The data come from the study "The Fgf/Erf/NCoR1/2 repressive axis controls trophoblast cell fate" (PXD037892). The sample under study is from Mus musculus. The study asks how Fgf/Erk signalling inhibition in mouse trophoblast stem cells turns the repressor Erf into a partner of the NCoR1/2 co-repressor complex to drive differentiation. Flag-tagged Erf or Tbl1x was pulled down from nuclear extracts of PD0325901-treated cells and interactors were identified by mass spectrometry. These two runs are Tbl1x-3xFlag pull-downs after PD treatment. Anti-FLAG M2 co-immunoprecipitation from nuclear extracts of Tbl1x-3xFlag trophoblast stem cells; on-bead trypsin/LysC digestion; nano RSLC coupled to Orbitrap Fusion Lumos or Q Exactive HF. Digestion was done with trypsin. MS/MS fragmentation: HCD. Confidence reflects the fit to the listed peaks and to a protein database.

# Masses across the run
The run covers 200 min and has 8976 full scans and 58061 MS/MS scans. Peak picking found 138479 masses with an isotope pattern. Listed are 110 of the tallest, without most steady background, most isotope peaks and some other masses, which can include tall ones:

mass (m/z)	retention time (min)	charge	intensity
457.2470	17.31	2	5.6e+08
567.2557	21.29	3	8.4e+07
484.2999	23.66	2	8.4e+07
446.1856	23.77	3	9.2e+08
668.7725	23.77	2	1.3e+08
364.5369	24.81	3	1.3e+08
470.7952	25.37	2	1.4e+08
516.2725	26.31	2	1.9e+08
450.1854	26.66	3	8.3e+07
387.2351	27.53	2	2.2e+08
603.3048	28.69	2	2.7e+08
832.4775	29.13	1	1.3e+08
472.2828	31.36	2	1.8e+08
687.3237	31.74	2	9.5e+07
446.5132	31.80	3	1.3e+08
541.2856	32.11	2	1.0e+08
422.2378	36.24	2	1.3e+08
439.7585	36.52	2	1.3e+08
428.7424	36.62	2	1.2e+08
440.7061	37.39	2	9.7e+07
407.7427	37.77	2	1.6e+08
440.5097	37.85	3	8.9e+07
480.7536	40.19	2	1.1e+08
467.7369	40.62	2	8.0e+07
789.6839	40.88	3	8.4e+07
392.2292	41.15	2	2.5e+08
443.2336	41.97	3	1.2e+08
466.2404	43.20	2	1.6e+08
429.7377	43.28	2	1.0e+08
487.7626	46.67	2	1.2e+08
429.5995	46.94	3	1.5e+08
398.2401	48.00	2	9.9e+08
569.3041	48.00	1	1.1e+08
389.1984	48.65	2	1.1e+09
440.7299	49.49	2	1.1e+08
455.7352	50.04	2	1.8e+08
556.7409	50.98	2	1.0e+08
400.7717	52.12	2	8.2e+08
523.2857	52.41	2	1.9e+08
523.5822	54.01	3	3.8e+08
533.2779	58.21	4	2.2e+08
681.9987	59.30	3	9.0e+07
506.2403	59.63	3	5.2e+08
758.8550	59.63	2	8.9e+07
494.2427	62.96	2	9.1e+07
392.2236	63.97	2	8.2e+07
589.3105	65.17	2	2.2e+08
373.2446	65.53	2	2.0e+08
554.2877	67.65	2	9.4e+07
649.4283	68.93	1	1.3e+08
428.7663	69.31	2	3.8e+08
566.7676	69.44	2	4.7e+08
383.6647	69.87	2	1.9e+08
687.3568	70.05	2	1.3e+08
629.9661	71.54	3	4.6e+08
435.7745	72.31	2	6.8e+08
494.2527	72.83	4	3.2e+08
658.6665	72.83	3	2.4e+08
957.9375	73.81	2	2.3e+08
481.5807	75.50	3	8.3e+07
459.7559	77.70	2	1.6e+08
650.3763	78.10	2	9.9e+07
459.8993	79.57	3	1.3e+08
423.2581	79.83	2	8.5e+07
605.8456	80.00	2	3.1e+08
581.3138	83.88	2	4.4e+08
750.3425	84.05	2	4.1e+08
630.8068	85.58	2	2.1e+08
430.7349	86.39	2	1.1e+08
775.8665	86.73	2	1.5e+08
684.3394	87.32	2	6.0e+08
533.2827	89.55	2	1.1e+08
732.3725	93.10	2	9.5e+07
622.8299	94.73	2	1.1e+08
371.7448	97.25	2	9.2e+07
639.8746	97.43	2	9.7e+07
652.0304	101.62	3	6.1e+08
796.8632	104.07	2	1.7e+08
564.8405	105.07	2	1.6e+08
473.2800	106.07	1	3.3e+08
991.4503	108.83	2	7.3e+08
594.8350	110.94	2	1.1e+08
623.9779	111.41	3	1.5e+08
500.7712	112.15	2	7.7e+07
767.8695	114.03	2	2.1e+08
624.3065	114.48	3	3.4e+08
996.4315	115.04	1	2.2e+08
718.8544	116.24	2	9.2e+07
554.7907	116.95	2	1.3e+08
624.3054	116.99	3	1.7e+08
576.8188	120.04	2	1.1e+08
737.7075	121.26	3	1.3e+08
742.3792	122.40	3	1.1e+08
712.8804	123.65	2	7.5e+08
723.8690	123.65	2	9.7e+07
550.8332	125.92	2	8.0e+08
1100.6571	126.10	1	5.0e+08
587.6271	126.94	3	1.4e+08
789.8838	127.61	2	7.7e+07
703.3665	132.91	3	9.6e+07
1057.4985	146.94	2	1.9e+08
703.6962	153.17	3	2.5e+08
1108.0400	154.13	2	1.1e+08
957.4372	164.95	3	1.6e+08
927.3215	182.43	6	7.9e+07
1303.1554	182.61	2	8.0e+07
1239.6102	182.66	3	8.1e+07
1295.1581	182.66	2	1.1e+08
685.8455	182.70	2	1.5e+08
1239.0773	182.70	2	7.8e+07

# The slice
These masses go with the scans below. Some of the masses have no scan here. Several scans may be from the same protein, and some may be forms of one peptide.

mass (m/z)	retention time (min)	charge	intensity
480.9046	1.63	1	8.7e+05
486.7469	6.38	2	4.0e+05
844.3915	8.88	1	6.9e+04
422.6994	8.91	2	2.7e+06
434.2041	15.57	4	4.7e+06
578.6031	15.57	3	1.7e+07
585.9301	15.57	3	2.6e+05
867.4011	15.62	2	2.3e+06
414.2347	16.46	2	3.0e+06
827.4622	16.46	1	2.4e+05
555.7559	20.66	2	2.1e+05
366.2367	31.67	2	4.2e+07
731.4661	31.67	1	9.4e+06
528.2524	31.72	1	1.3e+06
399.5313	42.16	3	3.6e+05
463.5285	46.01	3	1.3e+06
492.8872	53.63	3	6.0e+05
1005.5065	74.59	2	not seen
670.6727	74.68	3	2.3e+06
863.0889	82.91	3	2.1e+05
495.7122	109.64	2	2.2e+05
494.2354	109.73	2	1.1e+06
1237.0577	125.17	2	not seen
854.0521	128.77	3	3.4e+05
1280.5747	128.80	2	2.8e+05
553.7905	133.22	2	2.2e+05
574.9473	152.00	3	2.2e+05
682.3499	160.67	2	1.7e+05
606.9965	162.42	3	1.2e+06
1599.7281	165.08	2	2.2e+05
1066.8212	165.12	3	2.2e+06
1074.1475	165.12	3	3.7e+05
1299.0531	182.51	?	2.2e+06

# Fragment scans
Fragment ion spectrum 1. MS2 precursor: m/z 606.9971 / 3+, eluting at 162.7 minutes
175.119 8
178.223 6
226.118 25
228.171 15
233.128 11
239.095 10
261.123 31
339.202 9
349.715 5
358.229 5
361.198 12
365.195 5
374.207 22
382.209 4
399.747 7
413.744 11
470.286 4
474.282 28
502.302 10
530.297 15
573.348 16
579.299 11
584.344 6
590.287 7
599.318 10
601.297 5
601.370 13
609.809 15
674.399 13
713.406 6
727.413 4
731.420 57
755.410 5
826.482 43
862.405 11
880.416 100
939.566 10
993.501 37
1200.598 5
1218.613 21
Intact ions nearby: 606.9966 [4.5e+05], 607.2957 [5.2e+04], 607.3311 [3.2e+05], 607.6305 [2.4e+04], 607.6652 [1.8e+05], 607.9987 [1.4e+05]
Peak identities:
  175.12 y1 +R
  361.20 y2 +W
  474.28 y3 +L
  573.35 y4 +V
  674.40 y5 +T
  731.42 y6 +G
  880.42 y7 +C[+45.9877]
  993.50 y8 +I
  1218.61 y10 +PQ
  609.81 y10++
  228.17 b2 +VK
  601.37 b5 +PYL
  349.72 b6++ +P
  826.48 b7 +Q
  413.74 b7++
  939.57 b8 +I
  470.29 b8++
  713.41 y6-H2O
  862.41 y7-H2O
  1200.60 y10-H2O
  601.30 y10-NH3++
  584.34 b5-NH3
  226.12 internal PQ
  233.13 internal PY-CO
  261.12 internal PY
  339.20 internal LPQ
  374.21 internal PYL
  502.30 internal KPYL
  599.32 internal PYLPQ
Assignment: VKPYLPQIC[+45.9877]GTVLWR
Posterior probability: 0.99
From: Splicing factor 3B subunit 1 (Sf3b1, Q99NB9)

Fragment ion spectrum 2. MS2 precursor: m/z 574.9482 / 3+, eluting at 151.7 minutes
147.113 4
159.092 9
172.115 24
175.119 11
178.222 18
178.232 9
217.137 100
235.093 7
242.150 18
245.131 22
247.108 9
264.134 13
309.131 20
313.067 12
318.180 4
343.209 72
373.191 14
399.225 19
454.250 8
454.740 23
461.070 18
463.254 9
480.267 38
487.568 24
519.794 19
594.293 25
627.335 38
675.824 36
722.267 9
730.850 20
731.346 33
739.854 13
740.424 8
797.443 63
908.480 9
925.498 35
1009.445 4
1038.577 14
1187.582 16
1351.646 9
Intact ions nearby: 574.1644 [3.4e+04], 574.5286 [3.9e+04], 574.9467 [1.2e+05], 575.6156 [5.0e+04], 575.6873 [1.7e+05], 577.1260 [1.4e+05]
Peak identities:
  175.12 y1 +R
  343.21 y3 +PA
  480.27 y4 +H
  627.34 y5 +F
  740.42 y6 +L
  797.44 y7 +G
  399.23 y7++
  925.50 y8 +Q
  463.25 y8++
  1038.58 y9 +L
  519.79 y9++
  1187.58 y10 +C[+45.9877]
  594.29 y10++
  675.82 y11++ +Y
  739.85 y12++ +Q
  245.13 b2 +ML
  373.19 b3 +Q
  908.48 y8-NH3
  454.74 y8-NH3++
  731.35 y12-NH3++
  217.14 a2
  242.15 internal LQ
  313.07 internal YC[+45.9877]
  318.18 internal GLF
Assignment: MLQYC[+45.9877]LQGLFHPAR
Posterior probability: 0.99
From: Splicing factor 3B subunit 1 (Sf3b1, Q99NB9)

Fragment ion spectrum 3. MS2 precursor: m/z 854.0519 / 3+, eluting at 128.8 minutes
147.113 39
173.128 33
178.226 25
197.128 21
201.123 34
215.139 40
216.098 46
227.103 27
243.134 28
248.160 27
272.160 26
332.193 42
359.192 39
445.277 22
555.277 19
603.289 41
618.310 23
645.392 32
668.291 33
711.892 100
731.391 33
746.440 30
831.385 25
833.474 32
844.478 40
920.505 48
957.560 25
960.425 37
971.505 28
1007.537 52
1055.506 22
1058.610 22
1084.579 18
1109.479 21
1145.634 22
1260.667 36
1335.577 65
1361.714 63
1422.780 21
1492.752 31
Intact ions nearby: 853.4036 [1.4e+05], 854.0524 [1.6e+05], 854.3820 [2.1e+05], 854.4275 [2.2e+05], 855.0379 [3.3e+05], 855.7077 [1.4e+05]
Peak identities:
  147.11 y1 +K
  332.19 y3 +GQ
  445.28 y4 +L
  645.39 y6 +SL
  746.44 y7 +T
  833.47 y8 +S
  920.51 y9 +S
  1007.54 y10 +S
  1109.48 y20++
  201.12 b2 +SI
  272.16 b3 +A
  555.28 b6-H2O
  173.13 a2
Assignment: SIAATELEDDDDDYSSSTSLLGQK
Posterior probability: 0.90
From: Splicing factor 3B subunit 1 (Sf3b1, Q99NB9)

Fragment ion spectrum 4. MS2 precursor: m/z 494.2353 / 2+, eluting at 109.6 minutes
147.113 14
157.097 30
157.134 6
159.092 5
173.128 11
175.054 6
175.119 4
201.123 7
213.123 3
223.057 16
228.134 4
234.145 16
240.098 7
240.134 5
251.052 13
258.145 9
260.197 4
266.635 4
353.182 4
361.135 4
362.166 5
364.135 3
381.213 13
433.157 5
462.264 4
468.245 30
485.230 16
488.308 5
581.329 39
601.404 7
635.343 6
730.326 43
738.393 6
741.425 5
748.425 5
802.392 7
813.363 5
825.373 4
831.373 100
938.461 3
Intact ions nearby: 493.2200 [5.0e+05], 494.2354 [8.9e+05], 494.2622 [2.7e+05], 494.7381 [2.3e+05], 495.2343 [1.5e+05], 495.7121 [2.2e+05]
Peak identities:
  147.11 y1 +K
  234.15 y2 +S
  381.21 y3 +F
  468.25 y4 +S
  581.33 y5 +L
  730.33 y6 +C[+45.9877]
  831.37 y7 +T
  157.10 b2 +GV
  258.15 b3 +T
  813.36 y7-H2O
  240.13 b3-H2O
  485.23 p-H2O++
  173.13 internal VT-CO
  201.12 internal VT
  223.06 internal TC[+45.9877]-CO
  251.05 internal TC[+45.9877]
  364.14 internal TC[+45.9877]L
Assignment: GVTC[+45.9877]LSFSK
Posterior probability: 0.99
From: WD40 repeat-containing protein SMU1 (Smu1, Q3UKJ7)

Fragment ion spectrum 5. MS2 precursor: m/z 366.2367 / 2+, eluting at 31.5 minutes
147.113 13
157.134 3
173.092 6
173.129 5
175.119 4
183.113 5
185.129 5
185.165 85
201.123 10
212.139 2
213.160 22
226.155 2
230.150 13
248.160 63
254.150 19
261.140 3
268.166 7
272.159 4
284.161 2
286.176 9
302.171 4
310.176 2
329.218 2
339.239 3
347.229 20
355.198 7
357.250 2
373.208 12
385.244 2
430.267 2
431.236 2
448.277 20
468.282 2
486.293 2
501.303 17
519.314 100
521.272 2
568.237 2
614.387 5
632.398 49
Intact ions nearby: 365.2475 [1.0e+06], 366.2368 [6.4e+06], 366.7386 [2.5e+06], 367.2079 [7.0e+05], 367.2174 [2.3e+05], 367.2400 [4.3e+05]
Peak identities:
  147.11 y1 +K
  248.16 y2 +T
  347.23 y3 +V
  448.28 y4 +T
  519.31 y5 +A
  632.40 y6 +L
  213.16 b2 +VL
  385.24 b4 +AT
  230.15 y2-H2O
  329.22 y3-H2O
  430.27 y4-H2O
  501.30 y5-H2O
  614.39 y6-H2O
  185.17 a2
  357.25 a4
  157.13 internal LA-CO
  173.09 internal AT
  173.13 internal TV-CO
  183.11 internal TV-H2O
  185.13 internal LA
  201.12 internal TV
  254.15 internal ATV-H2O
  268.17 internal LAT-H2O
  272.16 internal ATV
  284.16 internal TVT-H2O
  286.18 internal LAT
  302.17 internal TVT
  373.21 internal ATVT
Assignment: VLATVTK
Posterior probability: 0.95
From: Large ribosomal subunit protein eL6 (Rpl6, P47911)

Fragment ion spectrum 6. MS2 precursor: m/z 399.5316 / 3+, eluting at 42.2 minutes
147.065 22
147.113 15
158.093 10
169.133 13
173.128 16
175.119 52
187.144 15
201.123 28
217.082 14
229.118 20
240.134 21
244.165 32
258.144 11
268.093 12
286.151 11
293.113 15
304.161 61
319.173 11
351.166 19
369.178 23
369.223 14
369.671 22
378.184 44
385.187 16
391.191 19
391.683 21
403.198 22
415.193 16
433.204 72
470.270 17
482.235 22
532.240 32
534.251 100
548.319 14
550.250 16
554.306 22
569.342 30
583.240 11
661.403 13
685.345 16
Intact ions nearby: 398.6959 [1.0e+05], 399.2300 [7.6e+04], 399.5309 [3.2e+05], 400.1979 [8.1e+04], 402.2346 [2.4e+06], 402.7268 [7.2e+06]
Peak identities:
  175.12 y1 +R
  304.16 y2 +Q[+0.9840]
  433.20 y3 +E
  534.25 y4 +T
  258.14 b2 +EK
  550.25 b4 +YE
  158.09 y1-NH3
  286.15 y2-H2O
  415.19 y3-H2O
  240.13 b2-H2O
  403.20 b3-H2O
  532.24 b4-H2O
  293.11 internal YE
Assignment: EKYEITEQ[+0.9840]R
Posterior probability: 0.99
From: Large ribosomal subunit protein eL6 (Rpl6, P47911)

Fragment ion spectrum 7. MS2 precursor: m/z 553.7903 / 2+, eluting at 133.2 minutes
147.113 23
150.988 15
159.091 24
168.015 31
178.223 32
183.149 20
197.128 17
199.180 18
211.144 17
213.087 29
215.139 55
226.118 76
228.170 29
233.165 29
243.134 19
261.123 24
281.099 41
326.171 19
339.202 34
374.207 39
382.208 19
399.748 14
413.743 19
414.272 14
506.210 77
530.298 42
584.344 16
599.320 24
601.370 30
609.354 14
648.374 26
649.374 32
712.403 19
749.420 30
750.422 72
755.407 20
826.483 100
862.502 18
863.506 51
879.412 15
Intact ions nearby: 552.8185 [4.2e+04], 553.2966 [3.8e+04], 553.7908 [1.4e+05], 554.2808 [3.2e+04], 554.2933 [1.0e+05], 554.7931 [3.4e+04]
Compared with scan 1, this peptide measures about 712.40 Da lighter. The peaks in common include scan 1's b2, b5, b7 and b7++. Shifted by that mass: scan 1's y7 to 168.02 (y1 here), y8 to 281.10 (y2 here), y10 to 506.21 (y4 here).
Peak identities:
  168.02 y1 +C[+45.9877]
  281.10 y2 +I
  506.21 y4 +PQ
  879.41 y7 +PYL
  228.17 b2 +VK
  601.37 b5 +PYL
  826.48 b7 +PQ
  413.74 b7++
  211.14 b2-NH3
  584.34 b5-NH3
  339.20 internal LPQ
  374.21 internal PYL
  599.32 internal PYLPQ
  712.40 internal PYLPQI
Assignment: VKPYLPQIC[+45.9877]
Posterior probability: 0.95
From: Splicing factor 3B subunit 1 (Sf3b1, Q99NB9)

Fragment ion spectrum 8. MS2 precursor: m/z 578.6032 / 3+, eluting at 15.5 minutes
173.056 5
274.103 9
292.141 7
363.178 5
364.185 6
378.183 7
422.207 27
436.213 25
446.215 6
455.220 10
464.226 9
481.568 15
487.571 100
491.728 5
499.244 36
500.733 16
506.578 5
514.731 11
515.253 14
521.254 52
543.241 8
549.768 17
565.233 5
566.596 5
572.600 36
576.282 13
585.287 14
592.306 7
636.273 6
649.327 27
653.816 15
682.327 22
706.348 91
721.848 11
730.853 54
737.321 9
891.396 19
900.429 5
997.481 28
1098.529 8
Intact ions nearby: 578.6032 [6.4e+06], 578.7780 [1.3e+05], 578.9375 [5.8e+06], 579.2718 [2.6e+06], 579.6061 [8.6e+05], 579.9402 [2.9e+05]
Peak identities:
  592.31 y6
  649.33 y7 +G
  706.35 y8 +G
  422.21 y9++ +H
  900.43 y10 +G
  997.48 y11 +P
  499.24 y11++
  1098.53 y12 +T
  549.77 y12++
  585.29 y13++ +A
  653.82 y14++ +H
  682.33 y15++ +G
  730.85 y16++ +P
  487.57 y16+++
  521.25 y17+++ +T
  173.06 b2 +GD
  274.10 b3 +T
  565.23 b6 +PGH
  636.27 b7 +A
  737.32 b8 +T
  891.40 b10 +PG
  514.73 b11++ +H
  543.24 b12++ +G
  576.28 y13-H2O++
  721.85 y16-H2O++
  572.60 p-H2O+++
  292.14 internal PGH
  363.18 internal PGHA
  464.23 internal PGHAT
Assignment: GDTPGHATPGHGGATSSAR
Posterior probability: 0.99
From: Splicing factor 3B subunit 1 (Sf3b1, Q99NB9)

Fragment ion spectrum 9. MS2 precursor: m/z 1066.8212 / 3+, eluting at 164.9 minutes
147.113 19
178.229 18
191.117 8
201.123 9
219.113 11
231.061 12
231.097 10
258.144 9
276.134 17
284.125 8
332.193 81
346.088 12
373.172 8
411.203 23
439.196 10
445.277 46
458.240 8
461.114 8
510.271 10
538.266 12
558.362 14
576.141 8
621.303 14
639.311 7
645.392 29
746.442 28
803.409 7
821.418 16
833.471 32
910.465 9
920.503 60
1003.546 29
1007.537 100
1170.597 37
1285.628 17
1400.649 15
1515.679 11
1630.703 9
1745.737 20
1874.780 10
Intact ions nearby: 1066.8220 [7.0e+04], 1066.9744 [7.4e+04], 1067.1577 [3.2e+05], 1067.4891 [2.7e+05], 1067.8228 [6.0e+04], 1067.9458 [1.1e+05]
Relative to scan 3, the neutral mass is about 638.31 Da heavier. Shared peaks include scan 3's y1, y3, y4, y6, y7, y8, y9 and y10. Shifted by that mass: scan 3's b3 to 910.47 (b9 here).
Peak identities:
  147.11 y1 +K
  332.19 y3 +GQ
  445.28 y4 +L
  558.36 y5 +L
  645.39 y6 +S
  746.44 y7 +T
  833.47 y8 +S
  920.50 y9 +S
  1007.54 y10 +S
  1170.60 y11 +Y
  1285.63 y12 +D
  1400.65 y13 +D
  1515.68 y14 +D
  1630.70 y15 +D
  1745.74 y16 +D
  1874.78 y17 +E
  219.11 b2 +FA
  276.13 b3 +G
  439.20 b4 +Y
  538.27 b5 +V
  639.31 b6 +T
  910.47 b9 +SIA
  258.14 y2-NH3
  621.30 b6-H2O
  821.42 b8-H2O
  191.12 a2
  411.20 a4
  510.27 a5
  201.12 internal VT
  231.06 internal DD
  231.10 internal TE
  346.09 internal DDD
  373.17 internal AATE
  461.11 internal DDDD
Assignment: FAGYVTSIAATELEDDDDDYSSSTSLLGQK
Posterior probability: 0.99
From: Splicing factor 3B subunit 1 (Sf3b1, Q99NB9)

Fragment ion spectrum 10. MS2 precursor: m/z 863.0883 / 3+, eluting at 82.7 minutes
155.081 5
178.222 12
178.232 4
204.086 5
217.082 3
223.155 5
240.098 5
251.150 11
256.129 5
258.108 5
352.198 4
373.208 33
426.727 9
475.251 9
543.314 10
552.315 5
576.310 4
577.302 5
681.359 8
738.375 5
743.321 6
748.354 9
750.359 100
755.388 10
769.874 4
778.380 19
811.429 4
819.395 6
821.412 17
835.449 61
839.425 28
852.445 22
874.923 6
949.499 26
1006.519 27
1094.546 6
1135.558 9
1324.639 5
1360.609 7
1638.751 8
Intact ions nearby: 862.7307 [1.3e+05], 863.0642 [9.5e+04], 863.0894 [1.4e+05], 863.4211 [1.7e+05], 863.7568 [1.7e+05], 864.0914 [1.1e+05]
Peak identities:
  373.21 y3 +PEK
  543.31 y5 +GL
  755.39 y7 +PD
  852.45 y8 +P
  426.73 y8++
  949.50 y9 +P
  475.25 y9++
  1006.52 y10 +G
  1135.56 y11 +E
  874.92 y17++
  251.15 b2 +HL
  352.20 b3 +T
  552.32 b5 +TV
  681.36 b6 +E
  738.38 b7 +G
  839.43 b8 +T
  1094.55 b11 +PGT
  1324.64 b13 +TE
  1638.75 b16 +QEG
  821.41 b8-H2O
  223.16 a2
  811.43 a8
  155.08 internal PG
  240.10 internal EQ-H2O
  256.13 internal GTP
  258.11 internal EQ
  577.30 internal PPPDGL
Assignment: HLTTVEGTPGTTEQEGPPPDGLPEK
Posterior probability: 0.99
From: AT-rich interactive domain-containing protein 1A (Arid1a, A2BH40)

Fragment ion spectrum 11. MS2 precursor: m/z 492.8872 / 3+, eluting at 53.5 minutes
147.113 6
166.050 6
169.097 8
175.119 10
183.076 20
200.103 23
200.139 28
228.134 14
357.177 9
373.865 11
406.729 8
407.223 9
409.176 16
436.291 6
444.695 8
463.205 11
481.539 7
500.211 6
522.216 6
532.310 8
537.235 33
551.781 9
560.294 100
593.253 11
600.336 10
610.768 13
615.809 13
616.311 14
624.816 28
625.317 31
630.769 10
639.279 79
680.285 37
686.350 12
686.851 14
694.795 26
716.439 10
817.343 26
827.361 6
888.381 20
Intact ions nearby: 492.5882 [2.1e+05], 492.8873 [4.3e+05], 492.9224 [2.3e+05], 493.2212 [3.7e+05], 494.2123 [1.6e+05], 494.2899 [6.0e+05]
Peak identities:
  175.12 y1 +R
  522.22 y4 +TC[+45.9877]P
  593.25 y5 +A
  680.29 y6 +S
  817.34 y7 +H
  409.18 y7++
  888.38 y8 +A
  444.70 y8++
  537.24 y10++ +GQ
  610.77 y11++ +F
  639.28 y12++ +G
  200.10 b2 +AQ
  500.21 y9-NH3++
  630.77 y12-NH3++
  694.80 y13-NH3++
  183.08 b2-NH3
Assignment: AQGFGQAHSATC[+45.9877]PR
Posterior probability: 0.99
From: Microrchidia 4 (Morc4, F6WD71)

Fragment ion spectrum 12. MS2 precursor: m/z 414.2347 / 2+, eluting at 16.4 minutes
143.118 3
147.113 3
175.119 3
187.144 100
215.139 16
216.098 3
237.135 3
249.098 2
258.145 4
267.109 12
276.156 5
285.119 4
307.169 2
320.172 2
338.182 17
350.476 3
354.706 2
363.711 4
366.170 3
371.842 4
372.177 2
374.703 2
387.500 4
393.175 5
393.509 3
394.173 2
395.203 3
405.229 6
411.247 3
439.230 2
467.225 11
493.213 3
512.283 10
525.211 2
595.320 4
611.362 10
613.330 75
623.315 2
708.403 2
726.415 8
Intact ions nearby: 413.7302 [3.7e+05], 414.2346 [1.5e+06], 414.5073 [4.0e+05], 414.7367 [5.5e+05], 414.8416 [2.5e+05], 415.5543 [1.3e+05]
Peak identities:
  147.11 y1 +K
  276.16 y2 +E
  512.28 y4 +VH
  613.33 y5 +T
  307.17 y5++
  726.42 y6 +L
  363.71 y6++
  215.14 b2 +TL
  258.15 y2-H2O
  395.20 y3-H2O
  595.32 y5-H2O
  708.40 y6-H2O
  354.71 y6-H2O++
  187.14 a2
  405.23 p-H2O++
  237.14 internal VH
  249.10 internal HE-H2O
  267.11 internal HE
  320.17 internal TVH-H2O
  338.18 internal TVH
  467.23 internal TVHE
Assignment: TLTVHEK
Posterior probability: 0.99
From: WD40 repeat-containing protein SMU1 (Smu1, Q3UKJ7)

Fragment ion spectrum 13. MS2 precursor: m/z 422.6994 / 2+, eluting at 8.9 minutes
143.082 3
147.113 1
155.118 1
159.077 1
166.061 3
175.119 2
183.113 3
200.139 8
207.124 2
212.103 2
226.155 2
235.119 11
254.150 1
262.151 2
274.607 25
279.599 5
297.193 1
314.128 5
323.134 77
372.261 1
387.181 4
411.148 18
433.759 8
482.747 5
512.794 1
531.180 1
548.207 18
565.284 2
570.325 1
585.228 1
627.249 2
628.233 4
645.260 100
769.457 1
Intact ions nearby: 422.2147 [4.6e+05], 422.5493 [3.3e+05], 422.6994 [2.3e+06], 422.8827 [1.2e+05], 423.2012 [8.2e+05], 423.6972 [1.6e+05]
Peak identities:
  175.12 y1 +R
  262.15 y2 +S
  411.15 y3 +C[+45.9877]
  548.21 y4 +H
  274.61 y4++
  645.26 y5 +P
  323.13 y5++
  387.18 y6++ +K
  200.14 b2 +AK
  297.19 b3 +P
  531.18 y4-NH3
  627.25 y5-H2O
  628.23 y5-NH3
  314.13 y5-H2O++
  183.11 b2-NH3
  207.12 internal PH-CO
  226.16 internal KP
  235.12 internal PH
Assignment: AKPHC[+45.9877]SR
Posterior probability: 0.99
From: Large ribosomal subunit protein eL6 (Rpl6, P47911)

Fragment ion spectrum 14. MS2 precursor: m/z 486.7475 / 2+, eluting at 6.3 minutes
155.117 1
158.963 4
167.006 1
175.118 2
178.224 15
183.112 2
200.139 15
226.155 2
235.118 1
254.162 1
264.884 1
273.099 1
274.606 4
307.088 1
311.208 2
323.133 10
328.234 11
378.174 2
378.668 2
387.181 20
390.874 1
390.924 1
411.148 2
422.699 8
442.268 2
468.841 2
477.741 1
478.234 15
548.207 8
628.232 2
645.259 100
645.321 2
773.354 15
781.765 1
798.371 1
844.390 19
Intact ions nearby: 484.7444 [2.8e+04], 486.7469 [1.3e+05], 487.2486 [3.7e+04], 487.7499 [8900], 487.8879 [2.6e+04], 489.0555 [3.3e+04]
Against scan 13, the neutral mass is about 128.10 Da heavier. Recurring here: that scan's y1, y3, y4, y4++, y5, y5++ and y6++. Moved by the same mass: scan 13's b2 to 328.23 (b3 here).
Peak identities:
  175.12 y1 +R
  411.15 y3 +C[+45.9877]S
  548.21 y4 +H
  274.61 y4++
  645.26 y5 +P
  323.13 y5++
  773.35 y6 +K
  387.18 y6++
  844.39 y7 +A
  422.70 y7++
  200.14 b2 +KA
  328.23 b3 +K
  798.37 b7
  628.23 y5-NH3
  378.17 y6-H2O++
  378.67 y6-NH3++
  183.11 b2-NH3
  311.21 b3-NH3
  477.74 p-H2O++
  478.23 p-NH3++
  226.16 internal KP
  235.12 internal PH
Assignment: KAKPHC[+45.9877]SR
Posterior probability: 0.99
From: Large ribosomal subunit protein eL6 (Rpl6, P47911)

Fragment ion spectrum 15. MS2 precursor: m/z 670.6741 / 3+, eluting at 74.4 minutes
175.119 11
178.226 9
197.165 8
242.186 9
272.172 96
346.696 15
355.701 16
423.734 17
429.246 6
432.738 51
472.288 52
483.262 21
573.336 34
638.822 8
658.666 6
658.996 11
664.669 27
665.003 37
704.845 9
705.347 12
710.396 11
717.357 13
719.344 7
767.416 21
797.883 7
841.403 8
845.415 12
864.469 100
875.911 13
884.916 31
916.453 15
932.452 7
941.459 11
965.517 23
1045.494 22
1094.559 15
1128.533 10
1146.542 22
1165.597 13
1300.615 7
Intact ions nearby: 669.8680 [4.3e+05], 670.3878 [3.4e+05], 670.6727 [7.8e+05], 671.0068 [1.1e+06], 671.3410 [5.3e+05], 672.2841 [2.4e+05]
Peak identities:
  175.12 y1 +R
  472.29 y4 +PSL
  573.34 y5 +T
  710.40 y6 +H
  355.70 y6++
  767.42 y7 +G
  864.47 y8 +P
  432.74 y8++
  965.52 y9 +T
  483.26 y9++
  1094.56 y10 +E
  1165.60 y11 +A
  704.85 y13++ +DQ
  797.88 y14++ +W
  841.40 y15++ +S
  884.92 y16++ +S
  941.46 y17++ +L
  242.19 b2 +KL
  717.36 b6
  845.42 b7 +Q
  916.45 b8 +A
  1045.49 b9 +E
  1146.54 b10 +T
  1300.62 b12 +PG
  719.34 b13++ +H
  346.70 y6-H2O++
  423.73 y8-H2O++
  638.82 y12-NH3++
  875.91 y16-H2O++
  932.45 y17-H2O++
  1128.53 b10-H2O
  664.67 p-H2O+++
  665.00 p-NH3+++
  705.35 y13++ M+1
Assignment: KLSSWDQAETPGHTPSLR
Posterior probability: 0.99
From: Splicing factor 3B subunit 1 (Sf3b1, Q99NB9)

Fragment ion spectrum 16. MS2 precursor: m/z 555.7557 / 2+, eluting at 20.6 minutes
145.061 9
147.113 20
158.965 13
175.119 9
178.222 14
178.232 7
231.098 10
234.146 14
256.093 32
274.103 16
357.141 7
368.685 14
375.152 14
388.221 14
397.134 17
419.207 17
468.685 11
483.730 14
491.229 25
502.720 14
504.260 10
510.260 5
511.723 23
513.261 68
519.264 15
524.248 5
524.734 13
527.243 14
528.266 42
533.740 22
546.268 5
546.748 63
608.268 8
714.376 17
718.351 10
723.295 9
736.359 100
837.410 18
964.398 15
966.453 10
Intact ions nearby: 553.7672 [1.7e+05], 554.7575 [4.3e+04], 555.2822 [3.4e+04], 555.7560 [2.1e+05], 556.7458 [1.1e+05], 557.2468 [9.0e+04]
Peak identities: none
Assignment: not identified

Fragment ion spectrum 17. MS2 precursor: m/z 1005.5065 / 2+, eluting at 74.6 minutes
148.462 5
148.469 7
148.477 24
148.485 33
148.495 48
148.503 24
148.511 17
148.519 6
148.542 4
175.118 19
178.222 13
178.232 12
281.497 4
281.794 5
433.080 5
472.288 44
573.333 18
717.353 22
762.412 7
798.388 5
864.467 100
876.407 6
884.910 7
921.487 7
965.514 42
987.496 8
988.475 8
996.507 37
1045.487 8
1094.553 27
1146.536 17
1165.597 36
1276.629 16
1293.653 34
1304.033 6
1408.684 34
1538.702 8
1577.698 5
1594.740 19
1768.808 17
Same neutral mass as scan 15, in a different charge state and at about the same time. The peaks in common include that scan's y1, y4, y5, y8, y9, y10, y11 and y16++.
Peak identities:
  175.12 y1 +R
  472.29 y4 +PSL
  573.33 y5 +T
  864.47 y8 +PGH
  965.51 y9 +T
  1094.55 y10 +E
  1165.60 y11 +A
  1293.65 y12 +Q
  1408.68 y13 +D
  1594.74 y14 +W
  1768.81 y16 +SS
  884.91 y16++
  717.35 b6
  1045.49 b9 +QAE
  1146.54 b10 +T
  1538.70 b14
  1276.63 y12-NH3
  876.41 y16-NH3++
  996.51 p-H2O++
Assignment: KLSSWDQAETPGHTPSLR
Posterior probability: 0.99
From: Splicing factor 3B subunit 1 (Sf3b1, Q99NB9)

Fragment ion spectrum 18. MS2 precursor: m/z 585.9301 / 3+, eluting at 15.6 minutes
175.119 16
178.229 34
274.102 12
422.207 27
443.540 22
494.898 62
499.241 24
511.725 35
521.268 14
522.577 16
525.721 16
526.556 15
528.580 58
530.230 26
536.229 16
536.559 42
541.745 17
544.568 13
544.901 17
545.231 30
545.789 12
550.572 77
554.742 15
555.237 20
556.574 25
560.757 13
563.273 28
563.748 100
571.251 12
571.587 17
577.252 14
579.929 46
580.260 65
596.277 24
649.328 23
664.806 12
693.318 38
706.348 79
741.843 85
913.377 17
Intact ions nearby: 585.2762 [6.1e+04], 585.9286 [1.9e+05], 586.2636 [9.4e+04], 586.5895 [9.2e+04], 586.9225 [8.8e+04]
Peak identities: none
Assignment: no reliable match

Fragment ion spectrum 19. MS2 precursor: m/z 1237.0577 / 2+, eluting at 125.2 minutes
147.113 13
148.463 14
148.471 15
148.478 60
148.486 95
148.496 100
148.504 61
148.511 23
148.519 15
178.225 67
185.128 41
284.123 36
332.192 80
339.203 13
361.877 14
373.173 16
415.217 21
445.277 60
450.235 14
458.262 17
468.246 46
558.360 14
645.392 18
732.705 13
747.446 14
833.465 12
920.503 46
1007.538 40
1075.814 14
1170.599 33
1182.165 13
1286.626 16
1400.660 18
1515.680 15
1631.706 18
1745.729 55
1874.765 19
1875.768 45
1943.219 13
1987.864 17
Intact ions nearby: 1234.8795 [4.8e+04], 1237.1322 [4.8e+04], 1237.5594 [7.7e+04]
Compared with scan 3, this peptide measures about 87.03 Da lighter. Shared peaks include scan 3's y1, y3, y4, y6, y8, y9 and y10. Shifted by that mass: scan 3's b3 to 185.13 (b2 here).
Peak identities:
  147.11 y1 +K
  332.19 y3 +GQ
  445.28 y4 +L
  558.36 y5 +L
  645.39 y6 +S
  833.47 y8 +ST
  920.50 y9 +S
  1007.54 y10 +S
  1170.60 y11 +Y
  1400.66 y13 +DD
  1515.68 y14 +D
  1745.73 y16 +DD
  1874.77 y17 +E
  1987.86 y18 +L
  185.13 b2 +IA
  339.20 b4-H2O
  468.25 b5-H2O
  373.17 internal AATE
  415.22 internal ATEL
Assignment: IAATELEDDDDDYSSSTSLLGQK
Posterior probability: 0.99
From: Splicing factor 3B subunit 1 (Sf3b1, Q99NB9)

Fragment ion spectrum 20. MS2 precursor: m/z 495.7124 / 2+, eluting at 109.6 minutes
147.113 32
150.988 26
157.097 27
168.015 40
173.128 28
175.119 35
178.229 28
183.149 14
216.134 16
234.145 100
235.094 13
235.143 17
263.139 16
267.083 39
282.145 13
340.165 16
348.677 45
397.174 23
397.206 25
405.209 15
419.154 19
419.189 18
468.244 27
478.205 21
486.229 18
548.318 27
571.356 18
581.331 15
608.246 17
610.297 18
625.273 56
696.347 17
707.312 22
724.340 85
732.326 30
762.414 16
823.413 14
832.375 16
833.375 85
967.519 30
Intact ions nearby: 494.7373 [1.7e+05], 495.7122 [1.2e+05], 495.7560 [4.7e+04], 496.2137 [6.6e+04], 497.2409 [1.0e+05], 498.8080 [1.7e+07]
Peak identities:
  168.02 y1 +C[+45.9877]
  267.08 y2 +V
  478.21 b4
  625.27 b5 +F
  724.34 b6 +V
  823.41 b7 +V
  608.25 b5-NH3
  707.31 b6-NH3
  696.35 a6
  610.30 internal PEHFV
Assignment: NPEHFVVC[+45.9877]
Posterior probability: 0.95
From: WD40 repeat-containing protein SMU1 (Smu1, Q3UKJ7)

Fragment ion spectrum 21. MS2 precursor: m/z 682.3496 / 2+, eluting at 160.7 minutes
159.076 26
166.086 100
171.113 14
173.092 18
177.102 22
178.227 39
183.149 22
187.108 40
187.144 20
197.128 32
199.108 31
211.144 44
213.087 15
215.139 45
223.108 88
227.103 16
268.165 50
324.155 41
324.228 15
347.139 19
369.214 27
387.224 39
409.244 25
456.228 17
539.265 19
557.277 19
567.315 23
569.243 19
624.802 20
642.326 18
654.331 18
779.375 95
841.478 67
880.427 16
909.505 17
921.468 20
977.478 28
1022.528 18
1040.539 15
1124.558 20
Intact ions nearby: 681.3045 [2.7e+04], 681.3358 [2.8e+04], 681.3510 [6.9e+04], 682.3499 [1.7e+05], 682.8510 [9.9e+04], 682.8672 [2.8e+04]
Peak identities:
  166.09 y1 +F
  223.11 y2 +G
  324.16 y3 +T
  569.24 y6 +GGM
  779.38 y8 +PL
  880.43 y9 +T
  977.48 y10 +P
  215.14 b2 +LT
  387.22 b4 +AT
  909.51 b10
  1040.54 b11 +M
  197.13 b2-H2O
  268.17 b3-H2O
  369.21 b4-H2O
  567.32 b6-H2O
  1022.53 b11-H2O
  187.14 a2
  159.08 internal TG
  171.11 internal LG
  173.09 internal TA
  183.15 internal PL-CO
  199.11 internal TP
  211.14 internal PL
  347.14 internal GGMT
  409.24 internal PTPL
  456.23 internal PLGGM
  557.28 internal PLGGMT
Assignment: LTATPTPLGGMTGF
Posterior probability: 0.99
From: Splicing factor 3B subunit 1 (Sf3b1, Q99NB9)

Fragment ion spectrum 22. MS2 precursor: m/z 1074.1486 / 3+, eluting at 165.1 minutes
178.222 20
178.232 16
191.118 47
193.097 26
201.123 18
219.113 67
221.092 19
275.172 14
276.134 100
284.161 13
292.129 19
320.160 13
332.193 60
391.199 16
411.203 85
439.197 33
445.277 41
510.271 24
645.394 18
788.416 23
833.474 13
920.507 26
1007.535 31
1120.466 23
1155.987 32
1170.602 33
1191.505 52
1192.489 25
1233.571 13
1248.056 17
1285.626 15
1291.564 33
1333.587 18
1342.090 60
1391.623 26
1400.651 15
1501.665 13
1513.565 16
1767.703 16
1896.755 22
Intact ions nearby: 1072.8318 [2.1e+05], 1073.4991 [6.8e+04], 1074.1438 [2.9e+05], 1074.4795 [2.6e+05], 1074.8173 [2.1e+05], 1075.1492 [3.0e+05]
Against scan 9, this peptide measures about 21.98 Da heavier. Shared peaks include scan 9's y4, y6, y8, y9, y10, y11, y12 and y13. Shifted by that mass: scan 9's y17 to 1896.76.
Peak identities:
  275.17 y2 +QK
  332.19 y3 +G
  445.28 y4 +L
  645.39 y6 +SL
  833.47 y8 +ST
  920.51 y9 +S
  1007.54 y10 +S
  1170.60 y11 +Y
  1285.63 y12 +D
  1400.65 y13 +D
  1896.76 y17
  1120.47 y20++ +TEL
  1155.99 y21++ +A
  1191.51 y22++ +A
  1248.06 y23++ +I
  1291.56 y24++ +S
  1342.09 y25++ +T
  1391.62 y26++ +V
  1501.67 y28++ +GY
  219.11 b2 +FA
  276.13 b3 +G
  439.20 b4 +Y
  1333.59 y25-NH3++
  191.12 a2
  411.20 a4
  193.10 internal GY-CO
  201.12 internal VT
  221.09 internal GY
  292.13 internal AGY
  320.16 internal GYV
  391.20 internal AGYV
Assignment: FAGYVTSIAATELEDDDDDYSSSTSLLGQK with a sodium ion in place of a proton (+21.982 Da) (unlocalised)
Posterior probability: 0.90
From: Splicing factor 3B subunit 1 (Sf3b1, Q99NB9)

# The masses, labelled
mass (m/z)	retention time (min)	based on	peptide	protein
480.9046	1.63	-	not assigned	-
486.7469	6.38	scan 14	KAKPHC[+45.9877]SR	Rpl6
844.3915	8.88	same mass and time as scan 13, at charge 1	AKPHC[+45.9877]SR	Rpl6
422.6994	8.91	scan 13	AKPHC[+45.9877]SR	Rpl6
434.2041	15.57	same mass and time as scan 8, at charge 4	GDTPGHATPGHGGATSSAR	Sf3b1
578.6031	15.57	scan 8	GDTPGHATPGHGGATSSAR	Sf3b1
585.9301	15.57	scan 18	not assigned	-
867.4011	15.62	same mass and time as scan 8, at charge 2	GDTPGHATPGHGGATSSAR	Sf3b1
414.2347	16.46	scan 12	TLTVHEK	Smu1
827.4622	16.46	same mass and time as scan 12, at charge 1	TLTVHEK	Smu1
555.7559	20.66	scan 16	not assigned	-
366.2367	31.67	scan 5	VLATVTK	Rpl6
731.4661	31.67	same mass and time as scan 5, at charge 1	VLATVTK	Rpl6
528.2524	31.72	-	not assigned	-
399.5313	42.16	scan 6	EKYEITEQ[+0.9840]R	Rpl6
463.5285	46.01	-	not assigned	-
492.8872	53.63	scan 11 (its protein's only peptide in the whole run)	AQGFGQAHSATC[+45.9877]PR	Morc4 (rests on one peptide)
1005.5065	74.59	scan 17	KLSSWDQAETPGHTPSLR	Sf3b1
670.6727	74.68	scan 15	KLSSWDQAETPGHTPSLR	Sf3b1
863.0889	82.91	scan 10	HLTTVEGTPGTTEQEGPPPDGLPEK	Arid1a
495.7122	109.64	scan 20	NPEHFVVC[+45.9877]	Smu1
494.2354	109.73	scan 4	GVTC[+45.9877]LSFSK	Smu1
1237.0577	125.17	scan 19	IAATELEDDDDDYSSSTSLLGQK	Sf3b1
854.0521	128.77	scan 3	SIAATELEDDDDDYSSSTSLLGQK	Sf3b1
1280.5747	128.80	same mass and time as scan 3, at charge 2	SIAATELEDDDDDYSSSTSLLGQK	Sf3b1
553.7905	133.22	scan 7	VKPYLPQIC[+45.9877]	Sf3b1
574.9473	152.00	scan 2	MLQYC[+45.9877]LQGLFHPAR	Sf3b1
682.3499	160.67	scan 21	LTATPTPLGGMTGF	Sf3b1
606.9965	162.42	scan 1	VKPYLPQIC[+45.9877]GTVLWR	Sf3b1
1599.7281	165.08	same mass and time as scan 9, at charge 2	FAGYVTSIAATELEDDDDDYSSSTSLLGQK	Sf3b1
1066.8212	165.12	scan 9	FAGYVTSIAATELEDDDDDYSSSTSLLGQK	Sf3b1
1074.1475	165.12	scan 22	FAGYVTSIAATELEDDDDDYSSSTSLLGQK with a sodium ion in place of a proton (+21.982 Da); the site is not settled	Sf3b1
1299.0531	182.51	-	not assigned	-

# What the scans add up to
- Scans 1, 2, 3, 7, 8, 9, 15, 17, 19, 21 and 22: 9 peptides of Splicing factor 3B subunit 1 (Sf3b1, Q99NB9). These scans cover residues 51-80, 214-231, 271-289, 431-444, 925-939 and 1246-1259 of its 1304 residues.
- Scans 4, 12 and 20: 3 peptides of WD40 repeat-containing protein SMU1 (Smu1, Q3UKJ7). These scans cover residues 309-317, 409-416 and 479-485 of its 513 residues.
- Scans 5, 6, 13 and 14: 4 peptides of Large ribosomal subunit protein eL6 (Rpl6, P47911). These scans cover residues 46-53, 96-102 and 246-254 of its 296 residues.